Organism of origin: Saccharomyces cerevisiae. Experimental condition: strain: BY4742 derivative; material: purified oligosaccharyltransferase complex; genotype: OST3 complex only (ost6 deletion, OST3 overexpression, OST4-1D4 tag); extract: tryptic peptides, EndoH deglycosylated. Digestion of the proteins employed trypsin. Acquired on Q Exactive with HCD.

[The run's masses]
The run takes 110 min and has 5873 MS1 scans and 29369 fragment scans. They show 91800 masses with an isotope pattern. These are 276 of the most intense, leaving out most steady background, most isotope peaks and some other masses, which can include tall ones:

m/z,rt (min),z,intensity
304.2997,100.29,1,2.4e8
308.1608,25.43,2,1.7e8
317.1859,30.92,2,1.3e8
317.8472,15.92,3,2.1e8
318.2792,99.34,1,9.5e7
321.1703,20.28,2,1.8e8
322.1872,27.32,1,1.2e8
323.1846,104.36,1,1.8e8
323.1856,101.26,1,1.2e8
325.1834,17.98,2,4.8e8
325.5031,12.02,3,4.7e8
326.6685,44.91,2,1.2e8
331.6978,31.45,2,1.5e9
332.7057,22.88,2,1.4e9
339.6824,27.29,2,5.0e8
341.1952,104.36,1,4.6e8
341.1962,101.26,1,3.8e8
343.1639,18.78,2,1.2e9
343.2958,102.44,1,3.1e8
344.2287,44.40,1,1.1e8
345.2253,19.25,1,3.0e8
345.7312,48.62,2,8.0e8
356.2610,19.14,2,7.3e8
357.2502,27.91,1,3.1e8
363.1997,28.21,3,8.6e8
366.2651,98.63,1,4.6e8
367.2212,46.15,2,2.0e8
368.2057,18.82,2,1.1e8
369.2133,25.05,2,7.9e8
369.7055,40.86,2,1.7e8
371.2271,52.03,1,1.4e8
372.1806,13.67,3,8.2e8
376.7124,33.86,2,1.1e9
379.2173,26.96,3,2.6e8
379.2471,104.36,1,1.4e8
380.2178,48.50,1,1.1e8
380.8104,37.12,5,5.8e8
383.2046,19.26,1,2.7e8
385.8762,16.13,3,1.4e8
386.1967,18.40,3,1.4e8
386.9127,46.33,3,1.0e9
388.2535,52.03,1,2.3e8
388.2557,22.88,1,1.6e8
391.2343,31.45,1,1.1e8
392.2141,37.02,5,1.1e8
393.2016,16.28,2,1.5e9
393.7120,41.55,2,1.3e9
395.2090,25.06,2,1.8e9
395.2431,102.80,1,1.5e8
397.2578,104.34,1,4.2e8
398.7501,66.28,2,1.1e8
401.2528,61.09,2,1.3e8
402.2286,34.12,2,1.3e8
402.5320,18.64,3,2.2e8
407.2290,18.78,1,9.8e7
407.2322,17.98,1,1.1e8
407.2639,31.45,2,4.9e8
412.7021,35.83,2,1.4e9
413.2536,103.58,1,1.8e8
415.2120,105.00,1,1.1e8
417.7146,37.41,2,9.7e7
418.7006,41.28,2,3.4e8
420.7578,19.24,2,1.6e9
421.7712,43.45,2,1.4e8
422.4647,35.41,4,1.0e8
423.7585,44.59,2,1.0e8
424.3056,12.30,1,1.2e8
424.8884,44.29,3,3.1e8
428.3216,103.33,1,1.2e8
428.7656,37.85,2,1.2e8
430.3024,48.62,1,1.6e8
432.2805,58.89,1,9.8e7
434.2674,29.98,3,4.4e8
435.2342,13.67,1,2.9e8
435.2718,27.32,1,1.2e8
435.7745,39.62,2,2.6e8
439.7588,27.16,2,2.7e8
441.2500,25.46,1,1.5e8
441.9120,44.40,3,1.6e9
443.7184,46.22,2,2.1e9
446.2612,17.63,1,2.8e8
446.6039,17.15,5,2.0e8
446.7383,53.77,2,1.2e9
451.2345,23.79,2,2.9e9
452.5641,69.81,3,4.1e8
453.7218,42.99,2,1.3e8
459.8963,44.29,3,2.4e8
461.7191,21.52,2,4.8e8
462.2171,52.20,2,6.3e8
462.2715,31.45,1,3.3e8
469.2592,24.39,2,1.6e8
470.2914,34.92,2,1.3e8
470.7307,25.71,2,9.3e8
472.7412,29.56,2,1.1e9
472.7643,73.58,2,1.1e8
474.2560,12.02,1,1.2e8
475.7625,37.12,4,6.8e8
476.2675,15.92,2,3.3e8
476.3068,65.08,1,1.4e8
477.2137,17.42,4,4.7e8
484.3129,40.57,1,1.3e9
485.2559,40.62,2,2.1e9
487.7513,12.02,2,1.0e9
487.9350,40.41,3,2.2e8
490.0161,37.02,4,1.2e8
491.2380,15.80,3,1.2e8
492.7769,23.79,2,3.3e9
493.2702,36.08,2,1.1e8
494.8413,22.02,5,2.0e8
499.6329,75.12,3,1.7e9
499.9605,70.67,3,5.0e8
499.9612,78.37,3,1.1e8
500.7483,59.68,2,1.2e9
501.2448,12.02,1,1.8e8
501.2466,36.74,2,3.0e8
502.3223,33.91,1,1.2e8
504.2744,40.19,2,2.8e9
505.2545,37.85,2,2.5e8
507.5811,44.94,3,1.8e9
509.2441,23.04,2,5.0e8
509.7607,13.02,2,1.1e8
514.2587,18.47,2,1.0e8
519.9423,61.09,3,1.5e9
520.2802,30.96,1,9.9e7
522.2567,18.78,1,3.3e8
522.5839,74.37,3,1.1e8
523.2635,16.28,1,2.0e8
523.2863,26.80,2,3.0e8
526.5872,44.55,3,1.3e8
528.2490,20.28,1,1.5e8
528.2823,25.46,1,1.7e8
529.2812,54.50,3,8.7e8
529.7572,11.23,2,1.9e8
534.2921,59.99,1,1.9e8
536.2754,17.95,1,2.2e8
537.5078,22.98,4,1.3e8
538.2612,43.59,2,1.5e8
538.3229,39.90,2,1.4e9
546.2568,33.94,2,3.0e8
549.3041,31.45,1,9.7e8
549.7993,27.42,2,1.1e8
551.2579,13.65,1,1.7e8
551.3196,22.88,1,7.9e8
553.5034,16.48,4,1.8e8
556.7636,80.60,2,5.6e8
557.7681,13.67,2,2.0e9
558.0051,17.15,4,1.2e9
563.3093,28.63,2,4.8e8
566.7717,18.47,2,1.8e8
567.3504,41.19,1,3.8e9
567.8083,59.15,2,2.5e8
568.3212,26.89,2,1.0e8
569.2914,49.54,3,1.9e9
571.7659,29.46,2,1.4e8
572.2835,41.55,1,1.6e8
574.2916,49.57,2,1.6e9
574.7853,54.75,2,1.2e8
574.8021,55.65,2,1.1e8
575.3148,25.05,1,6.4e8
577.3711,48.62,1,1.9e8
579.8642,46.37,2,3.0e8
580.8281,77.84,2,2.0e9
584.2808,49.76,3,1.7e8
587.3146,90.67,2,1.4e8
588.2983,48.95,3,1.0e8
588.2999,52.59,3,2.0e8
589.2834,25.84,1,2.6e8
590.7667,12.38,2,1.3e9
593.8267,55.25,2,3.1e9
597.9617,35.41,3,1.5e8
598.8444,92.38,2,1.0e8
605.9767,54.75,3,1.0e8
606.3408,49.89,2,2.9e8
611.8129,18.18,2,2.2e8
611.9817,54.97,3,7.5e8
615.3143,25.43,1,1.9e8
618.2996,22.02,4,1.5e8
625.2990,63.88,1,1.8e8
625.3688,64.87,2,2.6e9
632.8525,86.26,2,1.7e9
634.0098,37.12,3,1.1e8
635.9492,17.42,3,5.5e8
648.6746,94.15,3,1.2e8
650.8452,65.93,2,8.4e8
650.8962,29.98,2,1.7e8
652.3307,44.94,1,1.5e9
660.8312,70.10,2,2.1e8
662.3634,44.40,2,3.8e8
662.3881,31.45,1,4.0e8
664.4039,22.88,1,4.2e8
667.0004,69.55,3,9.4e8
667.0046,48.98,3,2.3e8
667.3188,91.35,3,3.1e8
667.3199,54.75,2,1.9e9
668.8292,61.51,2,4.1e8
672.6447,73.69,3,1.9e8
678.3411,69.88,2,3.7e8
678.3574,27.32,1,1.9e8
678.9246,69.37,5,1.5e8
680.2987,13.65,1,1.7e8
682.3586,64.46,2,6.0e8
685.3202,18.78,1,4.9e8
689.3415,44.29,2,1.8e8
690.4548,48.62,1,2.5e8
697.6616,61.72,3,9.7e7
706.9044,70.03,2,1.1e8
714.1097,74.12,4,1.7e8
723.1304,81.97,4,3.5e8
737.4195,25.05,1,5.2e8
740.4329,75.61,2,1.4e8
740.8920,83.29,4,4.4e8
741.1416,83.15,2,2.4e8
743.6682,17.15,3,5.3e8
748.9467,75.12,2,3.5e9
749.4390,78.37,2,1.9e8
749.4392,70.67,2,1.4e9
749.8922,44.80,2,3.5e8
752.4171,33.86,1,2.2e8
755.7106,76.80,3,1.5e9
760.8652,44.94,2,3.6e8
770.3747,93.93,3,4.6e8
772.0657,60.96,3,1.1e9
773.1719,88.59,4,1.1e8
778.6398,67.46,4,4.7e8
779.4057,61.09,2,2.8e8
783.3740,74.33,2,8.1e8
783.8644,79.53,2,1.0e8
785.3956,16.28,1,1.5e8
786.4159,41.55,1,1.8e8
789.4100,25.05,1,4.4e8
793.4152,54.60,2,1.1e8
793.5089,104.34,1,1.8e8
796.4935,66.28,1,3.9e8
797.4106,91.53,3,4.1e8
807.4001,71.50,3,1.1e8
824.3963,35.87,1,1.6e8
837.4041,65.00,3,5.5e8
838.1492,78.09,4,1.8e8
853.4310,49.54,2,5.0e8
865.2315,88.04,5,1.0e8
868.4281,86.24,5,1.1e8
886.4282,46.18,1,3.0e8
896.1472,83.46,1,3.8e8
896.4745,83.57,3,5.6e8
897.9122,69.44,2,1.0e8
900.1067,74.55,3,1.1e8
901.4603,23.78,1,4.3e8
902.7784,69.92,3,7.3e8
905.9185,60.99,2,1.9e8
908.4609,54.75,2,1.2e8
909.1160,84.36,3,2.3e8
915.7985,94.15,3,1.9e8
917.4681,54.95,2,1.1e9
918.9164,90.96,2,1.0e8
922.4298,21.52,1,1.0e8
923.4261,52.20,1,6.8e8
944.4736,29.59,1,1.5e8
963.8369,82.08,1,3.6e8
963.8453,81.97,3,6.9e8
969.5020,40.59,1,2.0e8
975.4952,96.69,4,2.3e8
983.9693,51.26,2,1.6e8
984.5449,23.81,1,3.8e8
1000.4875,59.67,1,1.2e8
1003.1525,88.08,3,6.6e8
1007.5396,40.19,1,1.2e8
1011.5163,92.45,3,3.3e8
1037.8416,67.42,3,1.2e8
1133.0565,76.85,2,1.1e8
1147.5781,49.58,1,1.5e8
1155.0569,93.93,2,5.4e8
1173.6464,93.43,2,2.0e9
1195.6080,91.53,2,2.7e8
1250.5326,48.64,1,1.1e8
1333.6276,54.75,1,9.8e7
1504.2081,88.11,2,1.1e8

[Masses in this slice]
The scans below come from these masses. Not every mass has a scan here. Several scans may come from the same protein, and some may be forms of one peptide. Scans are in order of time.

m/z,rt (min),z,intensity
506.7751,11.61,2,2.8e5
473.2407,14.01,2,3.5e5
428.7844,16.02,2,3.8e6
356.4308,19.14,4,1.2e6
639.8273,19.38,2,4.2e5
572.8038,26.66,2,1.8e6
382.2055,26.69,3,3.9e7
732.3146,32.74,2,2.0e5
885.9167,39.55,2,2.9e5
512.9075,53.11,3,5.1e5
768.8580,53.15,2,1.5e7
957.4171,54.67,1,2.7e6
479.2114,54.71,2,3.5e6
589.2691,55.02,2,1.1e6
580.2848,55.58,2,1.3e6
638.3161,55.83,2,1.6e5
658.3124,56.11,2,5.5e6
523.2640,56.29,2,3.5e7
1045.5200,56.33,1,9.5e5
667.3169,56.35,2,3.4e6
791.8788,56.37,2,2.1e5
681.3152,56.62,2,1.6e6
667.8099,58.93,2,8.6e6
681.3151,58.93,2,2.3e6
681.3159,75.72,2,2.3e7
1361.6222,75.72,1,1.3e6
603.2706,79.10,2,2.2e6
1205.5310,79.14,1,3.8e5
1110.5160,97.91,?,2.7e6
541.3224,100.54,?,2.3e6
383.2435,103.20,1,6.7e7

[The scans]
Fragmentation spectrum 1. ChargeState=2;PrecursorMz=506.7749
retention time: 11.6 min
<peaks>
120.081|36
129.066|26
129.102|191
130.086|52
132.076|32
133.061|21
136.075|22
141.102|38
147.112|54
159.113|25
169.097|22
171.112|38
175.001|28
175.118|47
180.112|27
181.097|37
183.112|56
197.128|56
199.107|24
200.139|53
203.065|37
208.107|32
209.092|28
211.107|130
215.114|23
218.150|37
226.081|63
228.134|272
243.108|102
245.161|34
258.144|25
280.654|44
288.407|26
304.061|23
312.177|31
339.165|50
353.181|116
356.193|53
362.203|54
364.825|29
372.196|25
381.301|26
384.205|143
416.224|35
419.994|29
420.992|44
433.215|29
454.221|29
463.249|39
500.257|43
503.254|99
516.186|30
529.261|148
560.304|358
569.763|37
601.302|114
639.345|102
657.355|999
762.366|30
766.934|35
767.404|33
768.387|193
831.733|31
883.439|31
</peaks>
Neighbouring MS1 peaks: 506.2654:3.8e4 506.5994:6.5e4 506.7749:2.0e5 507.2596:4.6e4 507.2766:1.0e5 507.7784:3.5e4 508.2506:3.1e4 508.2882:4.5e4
Interpretation: INQPPTGSAK - near certain
Source protein: Activator of C kinase protein 1 (ACK1, Q07622)
Peak annotations: 657.355 -> y7; 560.304 -> y6; 228.134 -> b2; 768.387 -> y8-NH3; 129.102 -> y1-H2O; 384.205 -> y8-H2O++; 211.107 -> b2-NH3; 353.181 -> int PPTG; 639.345 -> y7-H2O; 243.108 -> int NQ; 362.203 -> y4; 147.112 -> y1; 200.139 -> a2; 356.193 -> b3; 130.086 -> y1-NH3; 339.165 -> b3-NH3; 280.654 -> y6++; 463.249 -> y5; 171.112 -> int PT-CO; 181.097 -> int PT-H2O; 218.150 -> y2; 767.404 -> y8-H2O; 199.107 -> int PT; 215.114 -> int NQ-CO

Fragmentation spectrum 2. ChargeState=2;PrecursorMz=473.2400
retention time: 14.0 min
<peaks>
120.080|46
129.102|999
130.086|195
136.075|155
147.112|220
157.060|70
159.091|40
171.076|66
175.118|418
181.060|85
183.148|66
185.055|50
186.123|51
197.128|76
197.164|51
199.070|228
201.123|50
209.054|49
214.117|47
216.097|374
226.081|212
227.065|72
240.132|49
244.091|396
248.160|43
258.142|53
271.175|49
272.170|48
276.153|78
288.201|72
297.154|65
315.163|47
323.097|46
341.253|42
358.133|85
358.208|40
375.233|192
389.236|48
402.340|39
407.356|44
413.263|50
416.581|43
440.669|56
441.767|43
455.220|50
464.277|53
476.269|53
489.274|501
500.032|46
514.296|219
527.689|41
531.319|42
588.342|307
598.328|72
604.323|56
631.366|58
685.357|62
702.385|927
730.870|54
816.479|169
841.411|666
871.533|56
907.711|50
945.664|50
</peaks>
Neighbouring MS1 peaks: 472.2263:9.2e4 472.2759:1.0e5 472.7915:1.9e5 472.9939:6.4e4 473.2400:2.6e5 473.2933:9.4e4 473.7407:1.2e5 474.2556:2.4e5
Interpretation: NENVNSIR - near certain
Source protein: Major facilitator superfamily domain-containing protein YCR023C (YCR023C, P25351)
Peak annotations: 702.385 -> y6; 489.274 -> y4; 175.118 -> y1; 244.091 -> b2; 216.097 -> a2; 588.342 -> y5; 226.081 -> b2-H2O; 375.233 -> y3; 358.133 -> b3; 288.201 -> y2; 227.065 -> b2-NH3; 297.154 -> int NSI-H2O; 685.357 -> y6-NH3; 186.123 -> int NV-CO; 201.123 -> int SI; 271.175 -> y2-NH3; 214.117 -> int NV; 315.163 -> int NSI; 358.208 -> y3-NH3

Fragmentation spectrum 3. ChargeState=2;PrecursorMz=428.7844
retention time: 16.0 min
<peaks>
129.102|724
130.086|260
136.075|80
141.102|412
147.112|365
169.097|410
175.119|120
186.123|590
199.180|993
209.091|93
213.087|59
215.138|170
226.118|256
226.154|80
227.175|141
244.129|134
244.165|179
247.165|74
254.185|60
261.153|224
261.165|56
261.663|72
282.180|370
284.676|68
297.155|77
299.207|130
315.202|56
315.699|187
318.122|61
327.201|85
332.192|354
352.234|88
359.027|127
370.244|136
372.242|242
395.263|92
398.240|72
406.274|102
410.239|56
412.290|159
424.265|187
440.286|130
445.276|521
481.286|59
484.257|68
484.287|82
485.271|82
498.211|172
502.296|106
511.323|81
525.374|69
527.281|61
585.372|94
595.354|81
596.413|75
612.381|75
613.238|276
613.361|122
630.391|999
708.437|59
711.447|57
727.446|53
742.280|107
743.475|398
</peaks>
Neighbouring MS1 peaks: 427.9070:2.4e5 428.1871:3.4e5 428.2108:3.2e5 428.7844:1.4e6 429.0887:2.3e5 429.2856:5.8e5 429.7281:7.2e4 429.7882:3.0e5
Interpretation: LLK[+57.0215]LANK - very likely
Source protein: Dolichyl-diphosphooligosaccharide--protein glycosyltransferase subunit 3 (OST3, P48439) (or a close relative)
Peak annotations: 630.391 -> y5; 199.180 -> a2; 129.102 -> y1-H2O; 445.276 -> y4; 743.475 -> y6; 147.112 -> y1; 332.192 -> y3; 130.086 -> y1-NH3; 372.242 -> y6++; 261.153 -> y2; 315.699 -> y5++; 412.290 -> b3; 227.175 -> b2; 370.244 -> int K[+57.0215]LA; 244.129 -> y2-NH3; 299.207 -> int LK[+57.0215]; 613.361 -> y5-NH3; 395.263 -> b3-NH3; 484.287 -> int K[+57.0215]LAN; 596.413 -> b5; 525.374 -> b4; 254.185 -> b4-H2O++

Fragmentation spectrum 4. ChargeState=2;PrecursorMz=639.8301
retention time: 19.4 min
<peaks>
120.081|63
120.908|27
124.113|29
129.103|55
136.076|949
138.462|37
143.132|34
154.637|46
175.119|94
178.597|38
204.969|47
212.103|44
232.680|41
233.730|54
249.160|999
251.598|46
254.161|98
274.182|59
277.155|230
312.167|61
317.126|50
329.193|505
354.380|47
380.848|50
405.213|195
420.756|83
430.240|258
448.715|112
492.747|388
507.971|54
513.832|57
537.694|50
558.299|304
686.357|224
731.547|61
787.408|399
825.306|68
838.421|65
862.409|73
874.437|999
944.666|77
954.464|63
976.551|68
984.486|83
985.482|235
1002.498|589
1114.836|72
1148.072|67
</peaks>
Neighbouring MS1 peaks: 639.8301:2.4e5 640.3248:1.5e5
Interpretation: YLQSTQQTPGR - very likely
Source protein: Exocyst complex component EXO84 (EXO84, P38261)
Peak annotations: 874.437 -> y8; 249.160 -> a2; 136.076 -> Y immonium; 1002.498 -> y9; 329.193 -> y3; 787.408 -> y7; 492.747 -> y9-H2O++; 558.299 -> y5; 430.240 -> y4; 277.155 -> b2; 686.357 -> y6; 405.213 -> b3; 175.119 -> y1; 984.486 -> y9-H2O; 312.167 -> y3-NH3

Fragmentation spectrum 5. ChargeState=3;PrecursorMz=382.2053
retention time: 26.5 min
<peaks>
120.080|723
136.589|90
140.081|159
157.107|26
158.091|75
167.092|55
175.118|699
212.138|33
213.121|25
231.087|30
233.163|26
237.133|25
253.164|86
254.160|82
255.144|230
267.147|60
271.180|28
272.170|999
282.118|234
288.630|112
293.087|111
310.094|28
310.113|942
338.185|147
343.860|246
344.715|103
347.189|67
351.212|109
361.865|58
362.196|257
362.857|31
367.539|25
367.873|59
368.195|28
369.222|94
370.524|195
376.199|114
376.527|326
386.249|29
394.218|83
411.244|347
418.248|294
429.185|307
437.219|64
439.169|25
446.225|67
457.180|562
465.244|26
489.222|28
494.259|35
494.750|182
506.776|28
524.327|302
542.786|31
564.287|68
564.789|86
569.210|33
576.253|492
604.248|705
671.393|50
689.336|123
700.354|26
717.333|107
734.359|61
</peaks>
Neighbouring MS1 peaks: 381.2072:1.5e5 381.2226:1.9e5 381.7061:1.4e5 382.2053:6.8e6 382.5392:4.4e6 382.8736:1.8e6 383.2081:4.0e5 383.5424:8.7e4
Interpretation: RDPNSFRPR - very likely
Source protein: Translation initiation factor RLI1 (RLI1, Q03195)
Peak annotations: 272.170 -> y2; 120.080 -> F immonium; 175.118 -> y1; 411.244 -> y3-NH3; 376.527 -> p-NH3+++; 255.144 -> y2-NH3; 494.750 -> y8++; 689.336 -> a6; 376.199 -> p-H2O+++; 717.333 -> b6; 136.589 -> y2++; 254.160 -> y2-H2O; 158.091 -> y1-NH3; 437.219 -> b7++; 157.107 -> y1-H2O

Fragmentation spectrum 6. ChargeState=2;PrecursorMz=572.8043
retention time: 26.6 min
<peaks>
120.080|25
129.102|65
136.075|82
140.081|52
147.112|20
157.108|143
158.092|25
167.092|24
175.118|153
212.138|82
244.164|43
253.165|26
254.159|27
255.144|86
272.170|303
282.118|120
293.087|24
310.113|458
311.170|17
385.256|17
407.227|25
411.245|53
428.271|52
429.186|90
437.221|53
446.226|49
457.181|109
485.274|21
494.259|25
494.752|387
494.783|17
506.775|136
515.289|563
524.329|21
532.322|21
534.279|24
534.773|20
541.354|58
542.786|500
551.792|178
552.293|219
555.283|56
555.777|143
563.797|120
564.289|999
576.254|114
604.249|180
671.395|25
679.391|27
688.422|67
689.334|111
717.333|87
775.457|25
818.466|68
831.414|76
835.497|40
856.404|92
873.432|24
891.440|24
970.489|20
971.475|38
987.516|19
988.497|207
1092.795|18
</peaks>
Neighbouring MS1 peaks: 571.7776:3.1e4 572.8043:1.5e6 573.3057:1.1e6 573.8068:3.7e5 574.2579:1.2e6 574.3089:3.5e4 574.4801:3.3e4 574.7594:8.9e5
The same neutral mass as scan 5, at another charge and at about the same time. Recurring here: that scan's b6, b7++, y1, y2 and y8++.
Interpretation: RDPNSFRPR - very likely
Source protein: Translation initiation factor RLI1 (RLI1, Q03195)
Peak annotations: 564.289 -> p-NH3++; 494.752 -> y8++; 272.170 -> y2; 988.497 -> y8; 175.118 -> y1; 157.108 -> y1-H2O; 563.797 -> p-H2O++; 689.334 -> a6; 856.404 -> b7-NH3; 717.333 -> b6; 255.144 -> y2-NH3; 437.221 -> b7++; 411.245 -> y3-NH3; 428.271 -> y3; 971.475 -> y8-NH3; 254.159 -> y2-H2O; 120.080 -> F immonium; 158.092 -> y1-NH3; 873.432 -> b7; 970.489 -> b8

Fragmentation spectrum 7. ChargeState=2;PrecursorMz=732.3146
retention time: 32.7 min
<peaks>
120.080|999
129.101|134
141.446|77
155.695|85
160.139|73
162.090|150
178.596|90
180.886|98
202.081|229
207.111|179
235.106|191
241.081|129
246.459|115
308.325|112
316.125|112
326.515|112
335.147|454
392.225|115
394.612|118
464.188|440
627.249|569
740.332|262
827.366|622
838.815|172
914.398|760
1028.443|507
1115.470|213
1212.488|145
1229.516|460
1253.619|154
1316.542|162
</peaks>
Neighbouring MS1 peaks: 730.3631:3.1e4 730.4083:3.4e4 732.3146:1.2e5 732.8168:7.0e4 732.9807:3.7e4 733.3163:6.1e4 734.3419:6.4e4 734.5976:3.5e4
Interpretation: FSNSNSSLYEC[+57.0215]R - near certain
Source protein: Exocyst complex component EXO84 (EXO84, P38261)
Peak annotations: 120.080 -> F immonium; 914.398 -> y7; 827.366 -> y6; 627.249 -> y4; 1028.443 -> y8; 1229.516 -> y10; 335.147 -> y2; 464.188 -> y3; 740.332 -> y5; 202.081 -> int SN; 1115.470 -> y9; 235.106 -> b2; 207.111 -> a2; 1316.542 -> y11; 1212.488 -> y10-NH3; 316.125 -> int NSN

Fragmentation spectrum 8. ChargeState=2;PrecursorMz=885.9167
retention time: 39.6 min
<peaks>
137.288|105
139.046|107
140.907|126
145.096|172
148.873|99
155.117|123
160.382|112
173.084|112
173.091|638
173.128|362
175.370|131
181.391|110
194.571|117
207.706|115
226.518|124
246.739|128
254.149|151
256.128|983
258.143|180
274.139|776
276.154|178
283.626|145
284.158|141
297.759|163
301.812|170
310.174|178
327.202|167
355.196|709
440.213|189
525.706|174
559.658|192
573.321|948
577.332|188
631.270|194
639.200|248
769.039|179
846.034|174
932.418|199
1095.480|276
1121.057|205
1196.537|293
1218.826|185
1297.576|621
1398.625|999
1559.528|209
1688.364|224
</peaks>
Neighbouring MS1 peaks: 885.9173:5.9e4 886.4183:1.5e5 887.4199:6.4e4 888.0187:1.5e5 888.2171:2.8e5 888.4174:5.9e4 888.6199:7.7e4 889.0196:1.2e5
Interpretation: TATVTTTYDDEPTVEK - near certain
Source protein: Peroxisomal membrane protein PEX31 (PEX31, P53203)
Peak annotations: 1398.625 -> y12; 256.128 -> b3-H2O; 573.321 -> y5; 274.139 -> b3; 355.196 -> b4-H2O; 173.091 -> b2; 1297.576 -> y11; 1196.537 -> y10; 1095.480 -> y9; 932.418 -> y8; 258.143 -> y2-H2O; 276.154 -> y2; 145.096 -> a2

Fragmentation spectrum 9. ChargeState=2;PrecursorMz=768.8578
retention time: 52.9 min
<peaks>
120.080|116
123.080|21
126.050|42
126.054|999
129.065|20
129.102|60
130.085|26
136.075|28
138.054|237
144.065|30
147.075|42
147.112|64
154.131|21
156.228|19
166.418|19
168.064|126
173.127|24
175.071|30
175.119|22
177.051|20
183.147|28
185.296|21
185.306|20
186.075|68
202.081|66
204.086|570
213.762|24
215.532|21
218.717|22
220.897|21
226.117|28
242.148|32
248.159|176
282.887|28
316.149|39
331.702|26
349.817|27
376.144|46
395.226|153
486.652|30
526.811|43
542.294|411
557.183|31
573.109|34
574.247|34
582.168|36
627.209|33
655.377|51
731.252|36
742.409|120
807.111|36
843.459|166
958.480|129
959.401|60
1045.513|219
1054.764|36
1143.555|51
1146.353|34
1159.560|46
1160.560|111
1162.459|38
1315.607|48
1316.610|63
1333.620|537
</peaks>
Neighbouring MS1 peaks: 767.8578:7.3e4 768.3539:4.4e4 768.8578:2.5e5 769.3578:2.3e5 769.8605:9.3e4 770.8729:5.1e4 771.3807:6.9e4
Interpretation: SSNSDTSIFFTK, carrying O-linked sugar of composition HexNAc1 (+203.079 Da) at an undetermined site - very likely
Source protein: Dolichyl-diphosphooligosaccharide--protein glycosyltransferase subunit 3 (OST3, P48439)
Peak annotations: 204.086 -> HexNAc; 1333.620 -> Y0; 542.294 -> y4; 138.054 -> HexNAc fragment; 1045.513 -> y9; 248.159 -> y2; 843.459 -> y7; 395.226 -> y3; 958.480 -> y8; 168.064 -> HexNAc-2H2O; 742.409 -> y6; 120.080 -> F immonium; 186.075 -> HexNAc-H2O; 202.081 -> int SN; 147.112 -> y1; 129.102 -> y1-H2O; 655.377 -> y5; 1159.560 -> y10; 376.144 -> b4; 147.075 -> a2; 144.065 -> HexNAc fragment; 175.071 -> b2; 130.085 -> y1-NH3

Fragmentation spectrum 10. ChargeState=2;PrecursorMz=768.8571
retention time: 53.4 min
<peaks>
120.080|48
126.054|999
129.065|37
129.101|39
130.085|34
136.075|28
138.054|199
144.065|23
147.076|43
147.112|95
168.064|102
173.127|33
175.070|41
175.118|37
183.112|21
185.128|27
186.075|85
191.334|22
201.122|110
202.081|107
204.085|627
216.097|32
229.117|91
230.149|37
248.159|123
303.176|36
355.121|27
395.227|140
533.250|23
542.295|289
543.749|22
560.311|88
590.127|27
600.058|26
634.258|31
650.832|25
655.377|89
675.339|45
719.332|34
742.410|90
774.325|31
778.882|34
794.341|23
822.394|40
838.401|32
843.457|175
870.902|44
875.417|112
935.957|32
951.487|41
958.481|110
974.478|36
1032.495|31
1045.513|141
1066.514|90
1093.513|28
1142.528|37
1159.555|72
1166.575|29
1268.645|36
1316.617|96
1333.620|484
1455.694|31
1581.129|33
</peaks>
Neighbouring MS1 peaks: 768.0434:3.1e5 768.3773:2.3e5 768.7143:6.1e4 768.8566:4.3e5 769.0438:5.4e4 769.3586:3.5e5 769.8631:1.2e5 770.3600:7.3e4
Interpretation: SSNSDTSIFFTK plus O-linked sugar of composition HexNAc1 (+203.079 Da), site not determined - very likely
Source protein: Dolichyl-diphosphooligosaccharide--protein glycosyltransferase subunit 3 (OST3, P48439)
Peak annotations: 204.085 -> HexNAc; 1333.620 -> Y0; 542.295 -> y4; 138.054 -> HexNAc fragment; 843.457 -> y7; 1045.513 -> y9; 395.227 -> y3; 248.159 -> y2; 958.481 -> y8; 201.122 -> int SI; 202.081 -> int SN; 168.064 -> HexNAc-2H2O; 147.112 -> y1; 742.410 -> y6; 655.377 -> y5; 186.075 -> HexNAc-H2O; 1159.555 -> y10; 120.080 -> F immonium; 147.076 -> a2; 175.070 -> b2; 129.101 -> y1-H2O; 1142.528 -> y10-NH3; 230.149 -> y2-H2O; 130.085 -> y1-NH3; 173.127 -> int SI-CO; 774.325 -> b8-H2O; 144.065 -> HexNAc fragment; 183.112 -> int SI-H2O

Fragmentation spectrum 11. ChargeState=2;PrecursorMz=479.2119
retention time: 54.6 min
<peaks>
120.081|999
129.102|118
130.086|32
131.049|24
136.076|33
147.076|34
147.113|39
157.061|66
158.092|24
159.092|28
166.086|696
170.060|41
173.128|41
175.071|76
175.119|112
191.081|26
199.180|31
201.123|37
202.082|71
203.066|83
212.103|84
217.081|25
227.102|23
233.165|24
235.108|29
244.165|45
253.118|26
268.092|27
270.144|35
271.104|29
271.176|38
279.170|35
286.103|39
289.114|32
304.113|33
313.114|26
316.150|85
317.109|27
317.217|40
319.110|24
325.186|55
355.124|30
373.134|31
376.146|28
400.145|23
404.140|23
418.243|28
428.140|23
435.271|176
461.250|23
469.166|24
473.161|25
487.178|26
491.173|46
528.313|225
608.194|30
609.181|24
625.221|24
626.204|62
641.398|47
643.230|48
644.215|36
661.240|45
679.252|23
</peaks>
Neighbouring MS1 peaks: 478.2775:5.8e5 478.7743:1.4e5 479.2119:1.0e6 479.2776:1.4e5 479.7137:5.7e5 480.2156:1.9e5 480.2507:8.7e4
Interpretation: SSNSDTSIF - near certain
Source protein: Dolichyl-diphosphooligosaccharide--protein glycosyltransferase subunit 3 (OST3, P48439)
Peak annotations: 120.081 -> F immonium; 166.086 -> y1; 203.066 -> int SD; 175.071 -> b2; 202.082 -> int SN; 157.061 -> b2-H2O; 491.173 -> b5; 661.240 -> b7-H2O; 173.128 -> int SI-CO; 286.103 -> int SDT-H2O; 201.123 -> int SI; 279.170 -> y2; 147.076 -> a2; 304.113 -> int SDT; 289.114 -> b3; 271.104 -> b3-H2O; 376.146 -> b4; 317.109 -> int NSD; 473.161 -> b5-H2O; 217.081 -> int DT; 679.252 -> b7; 404.140 -> int SNSD

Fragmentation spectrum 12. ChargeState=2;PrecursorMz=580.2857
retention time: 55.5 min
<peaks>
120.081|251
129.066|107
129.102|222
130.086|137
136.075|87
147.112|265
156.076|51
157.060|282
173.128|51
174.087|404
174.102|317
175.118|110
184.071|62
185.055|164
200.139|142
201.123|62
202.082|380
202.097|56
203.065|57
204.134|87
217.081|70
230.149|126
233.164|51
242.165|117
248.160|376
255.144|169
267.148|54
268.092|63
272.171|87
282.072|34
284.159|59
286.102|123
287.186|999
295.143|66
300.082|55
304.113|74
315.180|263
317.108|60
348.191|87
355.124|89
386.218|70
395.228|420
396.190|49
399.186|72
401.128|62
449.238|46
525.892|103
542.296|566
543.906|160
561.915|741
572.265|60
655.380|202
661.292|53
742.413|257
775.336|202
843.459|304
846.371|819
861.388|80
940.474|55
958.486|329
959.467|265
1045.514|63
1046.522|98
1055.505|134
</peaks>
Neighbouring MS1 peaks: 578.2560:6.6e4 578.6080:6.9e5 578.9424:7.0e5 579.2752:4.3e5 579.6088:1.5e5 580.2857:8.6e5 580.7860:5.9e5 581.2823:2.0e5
Interpretation: NSDTSIFFTK - near certain
Source protein: Dolichyl-diphosphooligosaccharide--protein glycosyltransferase subunit 3 (OST3, P48439)
Peak annotations: 542.296 -> y4; 395.228 -> y3; 174.087 -> a2; 202.082 -> b2; 248.160 -> y2; 958.486 -> y8; 843.459 -> y7; 147.112 -> y1; 742.413 -> y6; 120.081 -> F immonium; 129.102 -> y1-H2O; 655.380 -> y5; 185.055 -> b2-NH3; 130.086 -> y1-NH3; 230.149 -> y2-H2O; 286.102 -> int SDT-H2O; 348.191 -> int SIF; 304.113 -> int SDT; 1045.514 -> y9; 184.071 -> b2-H2O; 401.128 -> b4-NH3; 317.108 -> b3; 940.474 -> y8-H2O; 300.082 -> b3-NH3; 396.190 -> int FFT; 449.238 -> int TSIF

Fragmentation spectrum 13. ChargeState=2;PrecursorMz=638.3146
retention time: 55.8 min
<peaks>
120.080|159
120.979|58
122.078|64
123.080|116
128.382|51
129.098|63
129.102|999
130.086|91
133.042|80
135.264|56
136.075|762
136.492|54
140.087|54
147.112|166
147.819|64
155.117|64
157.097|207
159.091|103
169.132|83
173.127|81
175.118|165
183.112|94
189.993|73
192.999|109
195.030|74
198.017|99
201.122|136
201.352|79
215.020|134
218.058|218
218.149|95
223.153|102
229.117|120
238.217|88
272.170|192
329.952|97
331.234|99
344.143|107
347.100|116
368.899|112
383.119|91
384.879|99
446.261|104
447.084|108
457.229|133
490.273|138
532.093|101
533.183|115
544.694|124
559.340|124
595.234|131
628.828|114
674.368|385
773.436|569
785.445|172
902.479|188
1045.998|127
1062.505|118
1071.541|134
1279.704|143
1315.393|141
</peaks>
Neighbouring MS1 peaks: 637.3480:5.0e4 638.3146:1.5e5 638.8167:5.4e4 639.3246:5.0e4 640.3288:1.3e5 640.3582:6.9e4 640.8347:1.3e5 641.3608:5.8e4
Interpretation: GVGC[+57.0215]EVDLDLAK - near certain
Source protein: Activator of C kinase protein 1 (ACK1, Q07622)
Peak annotations: 129.102 -> a2; 773.436 -> y7; 674.368 -> y6; 157.097 -> b2; 902.479 -> y8; 147.112 -> y1; 201.122 -> y2-NH3; 457.229 -> int EVDL; 559.340 -> y5; 1062.505 -> y9; 347.100 -> int GC[+57.0215]E; 344.143 -> int EVD; 446.261 -> y4; 331.234 -> y3; 218.149 -> y2; 130.086 -> y1-NH3; 133.042 -> C(cam) immonium

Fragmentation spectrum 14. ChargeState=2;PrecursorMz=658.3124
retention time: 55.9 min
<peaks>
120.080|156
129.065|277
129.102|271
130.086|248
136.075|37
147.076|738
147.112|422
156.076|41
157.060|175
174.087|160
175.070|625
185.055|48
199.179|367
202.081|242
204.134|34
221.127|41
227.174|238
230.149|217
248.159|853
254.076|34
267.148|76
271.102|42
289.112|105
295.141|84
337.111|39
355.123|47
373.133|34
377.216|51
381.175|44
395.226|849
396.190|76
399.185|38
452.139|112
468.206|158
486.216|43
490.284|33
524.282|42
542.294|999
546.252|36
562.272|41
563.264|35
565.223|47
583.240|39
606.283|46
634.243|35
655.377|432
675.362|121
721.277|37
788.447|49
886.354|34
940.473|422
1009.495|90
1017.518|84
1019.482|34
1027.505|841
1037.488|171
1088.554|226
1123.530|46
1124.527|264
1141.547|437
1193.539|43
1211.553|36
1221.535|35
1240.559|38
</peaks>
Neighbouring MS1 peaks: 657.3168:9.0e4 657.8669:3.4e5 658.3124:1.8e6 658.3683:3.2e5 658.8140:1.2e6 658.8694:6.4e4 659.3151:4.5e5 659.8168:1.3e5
Against scan 12, the neutral mass is about 156.05 Da heavier. The peaks in common include that scan's y1, y2, y3, y4 and y5.
Interpretation: SSNSD[-18.0106]TSIFFTK - likely / SSNSDT[-18.0106]SIFFTK - long shot / SSNSDTS[-18.0106]IFFTK - long shot
Source protein: Dolichyl-diphosphooligosaccharide--protein glycosyltransferase subunit 3 (OST3, P48439)
Peak annotations (first sequence): 542.294 -> y4; 248.159 -> y2; 395.226 -> y3; 1027.505 -> y9; 147.076 -> a2; 175.070 -> b2; 1141.547 -> y10; 655.377 -> y5; 147.112 -> y1; 940.473 -> y8; 129.102 -> y1-H2O; 1124.527 -> y10-NH3; 130.086 -> y1-NH3; 202.081 -> int SN; 230.149 -> y2-H2O; 157.060 -> b2-H2O; 174.087 -> int SN-CO; 120.080 -> F immonium; 289.112 -> b3; 1009.495 -> y9-H2O; 295.141 -> int FF; 267.148 -> int FF-CO; 396.190 -> int FFT; 377.216 -> y3-H2O; 185.055 -> int SD[-18.0106]; 606.283 -> y11-NH3++; 1123.530 -> y10-H2O; 271.102 -> b3-H2O; 524.282 -> y4-H2O; 562.272 -> y10-H2O++; 399.185 -> int D[-18.0106]TSI; 1211.553 -> y11-NH3; 373.133 -> int SD[-18.0106]TS

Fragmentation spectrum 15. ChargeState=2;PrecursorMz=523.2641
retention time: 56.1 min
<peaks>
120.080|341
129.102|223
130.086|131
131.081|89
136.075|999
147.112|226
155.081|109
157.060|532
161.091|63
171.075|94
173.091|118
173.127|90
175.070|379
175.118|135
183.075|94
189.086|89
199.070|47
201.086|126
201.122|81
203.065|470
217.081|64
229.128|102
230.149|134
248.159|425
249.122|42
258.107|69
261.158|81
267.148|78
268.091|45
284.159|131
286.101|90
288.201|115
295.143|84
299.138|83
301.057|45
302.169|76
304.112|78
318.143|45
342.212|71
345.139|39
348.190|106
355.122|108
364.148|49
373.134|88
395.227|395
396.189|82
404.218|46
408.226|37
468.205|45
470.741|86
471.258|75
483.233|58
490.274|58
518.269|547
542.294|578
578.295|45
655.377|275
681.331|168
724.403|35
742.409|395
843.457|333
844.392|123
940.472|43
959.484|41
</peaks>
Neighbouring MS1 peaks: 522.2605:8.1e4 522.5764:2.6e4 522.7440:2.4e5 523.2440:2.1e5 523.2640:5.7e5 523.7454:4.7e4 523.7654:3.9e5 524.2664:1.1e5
Relative to scan 12, this peptide measures about 114.04 Da lighter. Recurring here: scan 12's y1, y2, y3, y4, y5, y6 and y7. Moved by the same mass: that scan's b3 to 203.065 (b2 here).
Interpretation: SDTSIFFTK - near certain
Source protein: Dolichyl-diphosphooligosaccharide--protein glycosyltransferase subunit 3 (OST3, P48439)
Peak annotations: 542.294 -> y4; 203.065 -> b2; 248.159 -> y2; 742.409 -> y6; 395.227 -> y3; 175.070 -> a2; 120.080 -> F immonium; 843.457 -> y7; 655.377 -> y5; 147.112 -> y1; 129.102 -> y1-H2O; 230.149 -> y2-H2O; 284.159 -> int TSI-H2O; 130.086 -> y1-NH3; 348.190 -> int SIF; 171.075 -> int TS-H2O; 286.101 -> b3-H2O; 173.127 -> int SI-CO; 189.086 -> int TS; 373.134 -> b4-H2O; 470.741 -> y8-H2O++; 295.143 -> int FF; 396.189 -> int FFT; 261.158 -> int IF; 201.122 -> int SI; 304.112 -> b3; 267.148 -> int FF-CO; 302.169 -> int TSI; 217.081 -> int DT; 161.091 -> int TS-CO; 199.070 -> int DT-H2O; 940.472 -> y8-H2O; 249.122 -> int FT; 408.226 -> int IFF; 724.403 -> y6-H2O

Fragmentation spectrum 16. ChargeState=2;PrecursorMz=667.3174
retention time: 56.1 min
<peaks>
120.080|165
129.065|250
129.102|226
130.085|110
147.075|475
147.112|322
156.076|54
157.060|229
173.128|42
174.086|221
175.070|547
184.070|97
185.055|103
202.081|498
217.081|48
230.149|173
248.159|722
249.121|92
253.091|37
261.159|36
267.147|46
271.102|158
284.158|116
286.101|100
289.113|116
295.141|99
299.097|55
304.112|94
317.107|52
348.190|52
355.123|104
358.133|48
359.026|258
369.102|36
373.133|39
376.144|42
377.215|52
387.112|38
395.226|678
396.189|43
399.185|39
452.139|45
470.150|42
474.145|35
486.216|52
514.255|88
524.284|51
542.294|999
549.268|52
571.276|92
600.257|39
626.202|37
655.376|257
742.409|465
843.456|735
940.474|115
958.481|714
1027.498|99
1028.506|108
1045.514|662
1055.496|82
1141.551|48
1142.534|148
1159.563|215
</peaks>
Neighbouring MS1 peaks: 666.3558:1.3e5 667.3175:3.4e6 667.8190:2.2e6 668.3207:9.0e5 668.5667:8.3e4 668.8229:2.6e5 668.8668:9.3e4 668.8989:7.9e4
Against scan 12, this peptide measures about 174.06 Da heavier. The peaks in common include scan 12's y2, y3, y4, y5, y6, y7, y8 and y9. Shifted by that mass: scan 12's b2 to 376.144 (b4 here).
Interpretation: SSNSDTSIFFTK - near certain
Source protein: Dolichyl-diphosphooligosaccharide--protein glycosyltransferase subunit 3 (OST3, P48439)
Peak annotations: 542.294 -> y4; 843.456 -> y7; 248.159 -> y2; 958.481 -> y8; 395.226 -> y3; 1045.514 -> y9; 175.070 -> b2; 202.081 -> int SN; 147.075 -> a2; 742.409 -> y6; 147.112 -> y1; 655.376 -> y5; 157.060 -> b2-H2O; 129.102 -> y1-H2O; 174.086 -> int SN-CO; 1159.563 -> y10; 230.149 -> y2-H2O; 120.080 -> F immonium; 271.102 -> b3-H2O; 1142.534 -> y10-NH3; 289.113 -> b3; 940.474 -> y8-H2O; 130.085 -> y1-NH3; 1028.506 -> y9-H2O isotope; 286.101 -> int SDT-H2O; 295.141 -> int FF; 1027.498 -> y9-H2O; 184.070 -> int SN-H2O; 304.112 -> int SDT; 249.121 -> int FT; 571.276 -> y10-H2O++; 514.255 -> y9-H2O++; 299.097 -> int NSD-H2O; 317.107 -> int NSD; 348.190 -> int SIF; 377.215 -> y3-H2O; 524.284 -> y4-H2O; 217.081 -> int DT; 358.133 -> b4-H2O; 1141.551 -> y10-H2O; 267.147 -> int FF-CO; 396.189 -> int FFT; 376.144 -> b4; 261.159 -> int IF; 474.145 -> b5-NH3

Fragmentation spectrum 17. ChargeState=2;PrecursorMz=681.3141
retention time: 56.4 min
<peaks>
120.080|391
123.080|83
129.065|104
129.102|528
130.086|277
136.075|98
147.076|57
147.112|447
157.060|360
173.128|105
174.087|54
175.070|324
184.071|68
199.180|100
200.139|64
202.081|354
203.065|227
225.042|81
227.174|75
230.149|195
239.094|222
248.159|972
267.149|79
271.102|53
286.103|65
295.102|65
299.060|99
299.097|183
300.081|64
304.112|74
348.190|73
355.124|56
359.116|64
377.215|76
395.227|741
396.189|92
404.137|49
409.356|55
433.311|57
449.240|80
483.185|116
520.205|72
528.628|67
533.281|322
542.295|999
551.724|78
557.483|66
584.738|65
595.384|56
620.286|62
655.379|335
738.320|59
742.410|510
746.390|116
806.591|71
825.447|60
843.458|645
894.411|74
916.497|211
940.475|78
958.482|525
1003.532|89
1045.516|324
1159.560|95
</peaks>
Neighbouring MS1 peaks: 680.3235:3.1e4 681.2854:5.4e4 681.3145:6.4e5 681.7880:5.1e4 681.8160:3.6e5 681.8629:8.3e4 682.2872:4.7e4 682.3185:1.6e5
Compared with scan 16, the neutral mass is about 27.99 Da heavier. Recurring here: scan 16's y3, y4, y5, y6, y7, y8, y9 and y10. Moved by the same mass: that scan's b2 to 203.065, b4 to 404.137.
Interpretation: [+27.9949]-SSNSDTSIFFTK - likely / S[+27.9949]SNSDTSIFFTK - long shot / SS[+27.9949]NSDTSIFFTK - long shot
Source protein: Dolichyl-diphosphooligosaccharide--protein glycosyltransferase subunit 3 (OST3, P48439)
Peak annotations (first sequence): 542.295 -> y4; 248.159 -> y2; 395.227 -> y3; 843.458 -> y7; 129.102 -> y1-H2O; 958.482 -> y8; 742.410 -> y6; 147.112 -> y1; 120.080 -> F immonium; 202.081 -> int SN; 655.379 -> y5; 175.070 -> a2; 1045.516 -> y9; 130.086 -> y1-NH3; 203.065 -> b2; 230.149 -> y2-H2O; 299.097 -> b3-H2O; 1159.560 -> y10; 396.189 -> int FFT; 449.240 -> int TSIF; 940.475 -> y8-H2O; 377.215 -> y3-H2O; 304.112 -> int SDT; 348.190 -> int SIF; 184.071 -> int SN-H2O; 286.103 -> int SDT-H2O; 300.081 -> b3-NH3; 825.447 -> y7-H2O; 174.087 -> int SN-CO; 404.137 -> b4

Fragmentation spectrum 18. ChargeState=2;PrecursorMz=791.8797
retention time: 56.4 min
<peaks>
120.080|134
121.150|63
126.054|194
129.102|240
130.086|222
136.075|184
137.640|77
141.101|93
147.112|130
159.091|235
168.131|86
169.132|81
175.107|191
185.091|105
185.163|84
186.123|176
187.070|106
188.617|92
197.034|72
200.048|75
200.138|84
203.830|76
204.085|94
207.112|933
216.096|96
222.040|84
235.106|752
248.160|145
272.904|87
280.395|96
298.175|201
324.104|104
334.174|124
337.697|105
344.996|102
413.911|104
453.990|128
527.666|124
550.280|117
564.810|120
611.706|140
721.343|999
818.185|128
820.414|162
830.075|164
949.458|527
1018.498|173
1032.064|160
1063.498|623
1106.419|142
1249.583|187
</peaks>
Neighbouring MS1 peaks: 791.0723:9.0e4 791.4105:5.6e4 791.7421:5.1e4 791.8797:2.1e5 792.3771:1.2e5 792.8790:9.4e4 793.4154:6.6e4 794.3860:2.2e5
Interpretation: SFVWNEVGNTSNTK - near certain
Source protein: Peroxisomal membrane protein PEX31 (PEX31, P53203)
Peak annotations: 721.343 -> y7; 207.112 -> a2; 235.106 -> b2; 1063.498 -> y10; 949.458 -> y9; 129.102 -> y1-H2O; 159.091 -> W immonium; 130.086 -> y1-NH3; 1249.583 -> y11; 820.414 -> y8; 248.160 -> y2; 120.080 -> F immonium; 147.112 -> y1; 334.174 -> b3; 550.280 -> y5; 216.096 -> int NT

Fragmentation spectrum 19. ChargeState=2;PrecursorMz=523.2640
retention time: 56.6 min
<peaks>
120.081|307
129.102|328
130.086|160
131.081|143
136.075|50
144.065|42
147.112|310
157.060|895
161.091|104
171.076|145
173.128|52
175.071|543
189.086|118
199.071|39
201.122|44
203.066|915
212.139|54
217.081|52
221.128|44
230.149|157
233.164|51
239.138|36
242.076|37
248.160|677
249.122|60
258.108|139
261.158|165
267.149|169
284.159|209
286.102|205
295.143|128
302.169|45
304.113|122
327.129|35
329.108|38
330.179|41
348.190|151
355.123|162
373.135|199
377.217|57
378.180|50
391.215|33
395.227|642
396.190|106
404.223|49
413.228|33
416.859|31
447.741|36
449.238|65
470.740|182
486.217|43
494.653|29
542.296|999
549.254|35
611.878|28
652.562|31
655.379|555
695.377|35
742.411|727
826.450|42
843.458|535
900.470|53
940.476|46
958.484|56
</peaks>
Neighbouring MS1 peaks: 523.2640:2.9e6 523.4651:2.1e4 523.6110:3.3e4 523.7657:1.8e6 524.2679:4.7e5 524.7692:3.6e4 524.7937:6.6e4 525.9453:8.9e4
Same precursor as scan 15. Recurring here: that scan's b3, y1, y2, y3, y4, y5, y6 and y7.
Interpretation: SDTSIFFTK - near certain
Source protein: Dolichyl-diphosphooligosaccharide--protein glycosyltransferase subunit 3 (OST3, P48439)
Peak annotations: 542.296 -> y4; 203.066 -> b2; 742.411 -> y6; 248.160 -> y2; 395.227 -> y3; 655.379 -> y5; 175.071 -> a2; 843.458 -> y7; 129.102 -> y1-H2O; 147.112 -> y1; 120.081 -> F immonium; 284.159 -> int TSI-H2O; 286.102 -> b3-H2O; 373.135 -> b4-H2O; 470.740 -> y8-H2O++; 267.149 -> int FF-CO; 261.158 -> int IF; 130.086 -> y1-NH3; 230.149 -> y2-H2O; 348.190 -> int SIF; 171.076 -> int TS-H2O; 295.143 -> int FF; 304.113 -> b3; 189.086 -> int TS; 396.190 -> int FFT; 161.091 -> int TS-CO; 449.238 -> int TSIF; 249.122 -> int FT; 377.217 -> y3-H2O; 958.484 -> y8; 173.128 -> int SI-CO; 217.081 -> int DT; 233.164 -> int IF-CO; 378.180 -> int FFT-H2O; 940.476 -> y8-H2O; 302.169 -> int TSI; 201.122 -> int SI; 221.128 -> int FT-CO; 486.217 -> b5-H2O; 330.179 -> int SIF-H2O; 199.071 -> int DT-H2O; 413.228 -> y7-H2O++

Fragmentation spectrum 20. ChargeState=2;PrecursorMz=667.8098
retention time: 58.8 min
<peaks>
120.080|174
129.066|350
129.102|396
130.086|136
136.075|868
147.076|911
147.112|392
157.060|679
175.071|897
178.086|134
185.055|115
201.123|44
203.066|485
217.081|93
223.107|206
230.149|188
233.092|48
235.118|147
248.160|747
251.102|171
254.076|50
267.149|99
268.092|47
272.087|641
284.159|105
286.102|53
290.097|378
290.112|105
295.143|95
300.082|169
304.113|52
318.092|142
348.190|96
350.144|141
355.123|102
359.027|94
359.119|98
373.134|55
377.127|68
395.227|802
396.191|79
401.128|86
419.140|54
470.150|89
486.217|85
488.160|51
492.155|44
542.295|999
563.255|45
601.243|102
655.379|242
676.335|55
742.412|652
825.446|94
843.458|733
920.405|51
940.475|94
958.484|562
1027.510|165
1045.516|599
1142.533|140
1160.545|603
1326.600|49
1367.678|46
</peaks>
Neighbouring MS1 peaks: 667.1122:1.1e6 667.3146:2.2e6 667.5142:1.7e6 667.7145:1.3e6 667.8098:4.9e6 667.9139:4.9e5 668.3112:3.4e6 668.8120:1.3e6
Relative to scan 16, the neutral mass is about 0.98 Da heavier. The peaks in common include that scan's y2, y3, y4, y5, y6, y7, y8 and y9. Moved by the same mass: scan 16's b3 to 290.097, b4 to 377.127, y10 to 1160.545.
Interpretation: SSN[+0.9840]SDTSIFFTK - near certain
Source protein: Dolichyl-diphosphooligosaccharide--protein glycosyltransferase subunit 3 (OST3, P48439)
Peak annotations: 542.295 -> y4; 147.076 -> a2; 175.071 -> b2; 395.227 -> y3; 248.160 -> y2; 843.458 -> y7; 157.060 -> b2-H2O; 742.412 -> y6; 272.087 -> b3-H2O; 1160.545 -> y10; 1045.516 -> y9; 958.484 -> y8; 203.066 -> int SN[+0.9840]; 129.102 -> y1-H2O; 147.112 -> y1; 290.097 -> b3; 655.379 -> y5; 230.149 -> y2-H2O; 120.080 -> F immonium; 300.082 -> int N[+0.9840]SD-H2O; 1027.510 -> y9-H2O; 318.092 -> int N[+0.9840]SD; 1142.533 -> y10-H2O; 130.086 -> y1-NH3; 185.055 -> int SN[+0.9840]-H2O; 267.149 -> int FF-CO; 359.119 -> b4-H2O; 348.190 -> int SIF; 295.143 -> int FF; 825.446 -> y7-H2O; 940.475 -> y8-H2O; 217.081 -> int DT; 396.191 -> int FFT; 377.127 -> b4; 419.140 -> int N[+0.9840]SDT; 286.102 -> int SDT-H2O; 304.113 -> int SDT; 492.155 -> b5; 201.123 -> int SI

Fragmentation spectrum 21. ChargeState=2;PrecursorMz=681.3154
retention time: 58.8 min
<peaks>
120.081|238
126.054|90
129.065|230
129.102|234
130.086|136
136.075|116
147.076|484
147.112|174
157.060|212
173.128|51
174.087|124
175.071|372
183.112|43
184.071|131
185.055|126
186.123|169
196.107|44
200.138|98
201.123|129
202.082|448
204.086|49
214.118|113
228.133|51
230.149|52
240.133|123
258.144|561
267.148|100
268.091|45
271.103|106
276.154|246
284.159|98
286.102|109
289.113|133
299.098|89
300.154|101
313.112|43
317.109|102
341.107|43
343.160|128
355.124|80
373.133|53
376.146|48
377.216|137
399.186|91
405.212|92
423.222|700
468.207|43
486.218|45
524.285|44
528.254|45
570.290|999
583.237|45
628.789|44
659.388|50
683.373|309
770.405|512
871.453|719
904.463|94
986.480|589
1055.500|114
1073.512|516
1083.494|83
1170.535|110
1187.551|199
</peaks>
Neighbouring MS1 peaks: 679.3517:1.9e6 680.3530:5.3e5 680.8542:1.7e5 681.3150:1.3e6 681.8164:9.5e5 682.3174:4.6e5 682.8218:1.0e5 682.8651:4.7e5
Compared with scan 16, this peptide measures about 28.00 Da heavier. Shared peaks include that scan's b2, b3, b4 and y1. Moved by the same mass: that scan's y2 to 276.154, y3 to 423.222, y4 to 570.290, y5 to 683.373, y6 to 770.405.
Interpretation: SSNSDTSIFFT[+27.9949]K - very likely
Source protein: Dolichyl-diphosphooligosaccharide--protein glycosyltransferase subunit 3 (OST3, P48439)
Peak annotations: 570.290 -> y4; 871.453 -> y7; 423.222 -> y3; 986.480 -> y8; 258.144 -> y2-H2O; 1073.512 -> y9; 770.405 -> y6; 147.076 -> a2; 202.082 -> int SN; 175.071 -> b2; 683.373 -> y5; 276.154 -> y2; 120.081 -> F immonium; 129.102 -> y1-H2O; 157.060 -> b2-H2O; 1187.551 -> y10; 147.112 -> y1; 130.086 -> y1-NH3; 289.113 -> b3; 184.071 -> int SN-H2O; 201.123 -> int SI; 174.087 -> int SN-CO; 1055.500 -> y9-H2O; 1170.535 -> y10-NH3; 271.103 -> b3-H2O; 317.109 -> int NSD; 405.212 -> y3-H2O; 299.098 -> int NSD-H2O; 173.128 -> int SI-CO; 376.146 -> b4; 528.254 -> y9-H2O++; 628.789 -> y11-H2O++; 183.112 -> int SI-H2O

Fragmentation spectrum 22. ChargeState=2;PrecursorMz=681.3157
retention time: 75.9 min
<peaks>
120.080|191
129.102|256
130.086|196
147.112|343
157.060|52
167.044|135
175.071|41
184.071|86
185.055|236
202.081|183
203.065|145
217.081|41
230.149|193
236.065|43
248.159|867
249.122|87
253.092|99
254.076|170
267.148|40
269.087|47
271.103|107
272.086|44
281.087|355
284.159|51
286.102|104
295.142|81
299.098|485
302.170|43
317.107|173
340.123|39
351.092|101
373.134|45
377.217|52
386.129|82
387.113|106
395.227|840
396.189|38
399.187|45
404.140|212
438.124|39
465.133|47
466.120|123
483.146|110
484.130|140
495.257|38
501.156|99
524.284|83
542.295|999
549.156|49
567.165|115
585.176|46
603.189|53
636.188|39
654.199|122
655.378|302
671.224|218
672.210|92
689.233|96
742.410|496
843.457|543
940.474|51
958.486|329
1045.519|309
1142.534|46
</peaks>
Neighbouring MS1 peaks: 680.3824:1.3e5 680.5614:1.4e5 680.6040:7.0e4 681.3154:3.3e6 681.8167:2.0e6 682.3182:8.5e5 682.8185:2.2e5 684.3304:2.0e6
Relative to scan 16, this peptide measures about 28.00 Da heavier. The peaks in common include scan 16's y2, y3, y4, y5, y6, y7, y8 and y9. Shifted by that mass: scan 16's b2 to 203.065, b3 to 317.107, b4 to 404.140.
Interpretation: [+27.9949]-SSNSDTSIFFTK - very likely
Source protein: Dolichyl-diphosphooligosaccharide--protein glycosyltransferase subunit 3 (OST3, P48439)
Peak annotations: 542.295 -> y4; 248.159 -> y2; 395.227 -> y3; 843.457 -> y7; 742.410 -> y6; 299.098 -> b3-H2O; 147.112 -> y1; 958.486 -> y8; 1045.519 -> y9; 655.378 -> y5; 129.102 -> y1-H2O; 185.055 -> b2-H2O; 404.140 -> b4; 130.086 -> y1-NH3; 230.149 -> y2-H2O; 120.080 -> F immonium; 202.081 -> int SN; 317.107 -> b3; 203.065 -> b2; 387.113 -> b4-NH3; 501.156 -> b5-H2O; 689.233 -> b7-H2O; 249.122 -> int FT; 184.071 -> int SN-H2O; 524.284 -> y4-H2O; 386.129 -> b4-H2O; 295.142 -> int FF; 603.189 -> b6-NH3; 377.217 -> y3-H2O; 940.474 -> y8-H2O; 284.159 -> int TSI-H2O; 1142.534 -> y10-NH3; 302.170 -> int TSI; 217.081 -> int DT; 175.071 -> a2; 267.148 -> int FF-CO; 396.189 -> int FFT; 495.257 -> int SIFF

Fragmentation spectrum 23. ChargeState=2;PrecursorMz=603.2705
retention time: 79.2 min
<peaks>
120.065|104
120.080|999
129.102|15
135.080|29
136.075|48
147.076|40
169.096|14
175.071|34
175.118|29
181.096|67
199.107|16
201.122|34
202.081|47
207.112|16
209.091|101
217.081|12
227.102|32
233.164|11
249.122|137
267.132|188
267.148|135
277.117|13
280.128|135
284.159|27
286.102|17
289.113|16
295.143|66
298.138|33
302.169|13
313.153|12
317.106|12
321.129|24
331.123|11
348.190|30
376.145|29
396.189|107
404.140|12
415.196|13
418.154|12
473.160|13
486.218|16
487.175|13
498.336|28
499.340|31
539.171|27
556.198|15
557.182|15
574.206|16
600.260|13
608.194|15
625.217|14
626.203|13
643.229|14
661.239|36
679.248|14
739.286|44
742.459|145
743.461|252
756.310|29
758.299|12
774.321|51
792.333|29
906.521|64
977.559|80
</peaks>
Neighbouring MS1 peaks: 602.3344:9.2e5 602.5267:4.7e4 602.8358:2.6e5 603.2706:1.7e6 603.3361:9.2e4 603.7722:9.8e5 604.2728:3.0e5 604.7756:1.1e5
Relative to scan 16, this peptide measures about 128.09 Da lighter. Shared peaks include that scan's b2, b3 and b4. Shifted by that mass: that scan's y2 to 120.065 (y1 here), y3 to 267.132 (y2 here).
Interpretation: SSNSDTSIFFT - near certain
Source protein: Dolichyl-diphosphooligosaccharide--protein glycosyltransferase subunit 3 (OST3, P48439)
Peak annotations: 120.080 -> F immonium; 267.132 -> y2; 249.122 -> y2-H2O; 267.148 -> int FF-CO; 396.189 -> y3-H2O; 120.065 -> y1; 295.143 -> int FF; 774.321 -> b8-H2O; 202.081 -> int SN; 147.076 -> a2; 661.239 -> b7-H2O; 201.122 -> int SI; 175.071 -> b2; 348.190 -> int SIF; 376.145 -> b4; 792.333 -> b8; 284.159 -> int TSI-H2O; 574.206 -> b6-H2O; 289.113 -> b3; 679.248 -> b7; 302.169 -> int TSI; 473.160 -> b5-H2O; 317.106 -> int NSD; 418.154 -> int NSDT; 404.140 -> int SNSD; 217.081 -> int DT

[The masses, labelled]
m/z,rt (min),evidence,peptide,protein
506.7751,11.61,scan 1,INQPPTGSAK,ACK1
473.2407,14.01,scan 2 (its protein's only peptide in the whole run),NENVNSIR,YCR023C (rests on one peptide)
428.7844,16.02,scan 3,LLK[+57.0215]LANK,OST3 (or a close relative)
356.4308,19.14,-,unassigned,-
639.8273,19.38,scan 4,YLQSTQQTPGR,EXO84
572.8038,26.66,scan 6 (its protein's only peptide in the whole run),RDPNSFRPR,RLI1 (rests on one peptide)
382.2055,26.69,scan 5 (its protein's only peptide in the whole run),RDPNSFRPR,RLI1 (rests on one peptide)
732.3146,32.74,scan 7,FSNSNSSLYEC[+57.0215]R,EXO84
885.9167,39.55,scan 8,TATVTTTYDDEPTVEK,PEX31
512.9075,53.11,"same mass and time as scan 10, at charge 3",SSNSDTSIFFTK with O-linked sugar of composition HexNAc1 (+203.079 Da); the site is not settled,OST3
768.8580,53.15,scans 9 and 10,SSNSDTSIFFTK + O-linked sugar of composition HexNAc1 (+203.079 Da) (site open),OST3
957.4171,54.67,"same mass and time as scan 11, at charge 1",SSNSDTSIF,OST3
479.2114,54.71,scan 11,SSNSDTSIF,OST3
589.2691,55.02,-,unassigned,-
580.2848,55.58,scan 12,NSDTSIFFTK,OST3
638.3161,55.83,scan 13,GVGC[+57.0215]EVDLDLAK,ACK1
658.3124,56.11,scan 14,SSNSD[-18.0106]TSIFFTK (site uncertain),OST3
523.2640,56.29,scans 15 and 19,SDTSIFFTK,OST3
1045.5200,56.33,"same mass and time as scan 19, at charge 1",SDTSIFFTK,OST3
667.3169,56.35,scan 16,SSNSDTSIFFTK,OST3
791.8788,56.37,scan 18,SFVWNEVGNTSNTK,PEX31
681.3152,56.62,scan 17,[+27.9949]-SSNSDTSIFFTK (site uncertain),OST3
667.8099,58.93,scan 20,SSN[+0.9840]SDTSIFFTK,OST3
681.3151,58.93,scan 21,SSNSDTSIFFT[+27.9949]K,OST3
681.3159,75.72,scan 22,[+27.9949]-SSNSDTSIFFTK,OST3
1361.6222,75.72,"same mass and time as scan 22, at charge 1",[+27.9949]-SSNSDTSIFFTK,OST3
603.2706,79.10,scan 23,SSNSDTSIFFT,OST3
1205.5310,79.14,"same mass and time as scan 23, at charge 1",SSNSDTSIFFT,OST3
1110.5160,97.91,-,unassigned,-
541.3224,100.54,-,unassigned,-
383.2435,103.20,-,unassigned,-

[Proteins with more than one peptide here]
- Scans 1 and 13: 2 peptides of Activator of C kinase protein 1 (ACK1, Q07622). These scans cover residues 207-216 and 589-600 of its 623 residues.
- Scans 3, 9, 10, 11, 12, 14, 15, 16, 17, 19, 20, 21, 22 and 23: 6 peptides of Dolichyl-diphosphooligosaccharide--protein glycosyltransferase subunit 3 (OST3, P48439). These scans cover residues 28-34 and 99-110 of its 350 residues. 1 of the peptides could also come from a close relative.
- Scans 4 and 7: 2 peptides of Exocyst complex component EXO84 (EXO84, P38261). These scans cover residues 417-428 and 467-477 of its 753 residues.
- Scans 8 and 18: 2 peptides of Peroxisomal membrane protein PEX31 (PEX31, P53203). These scans cover residues 260-273 and 395-410 of its 462 residues.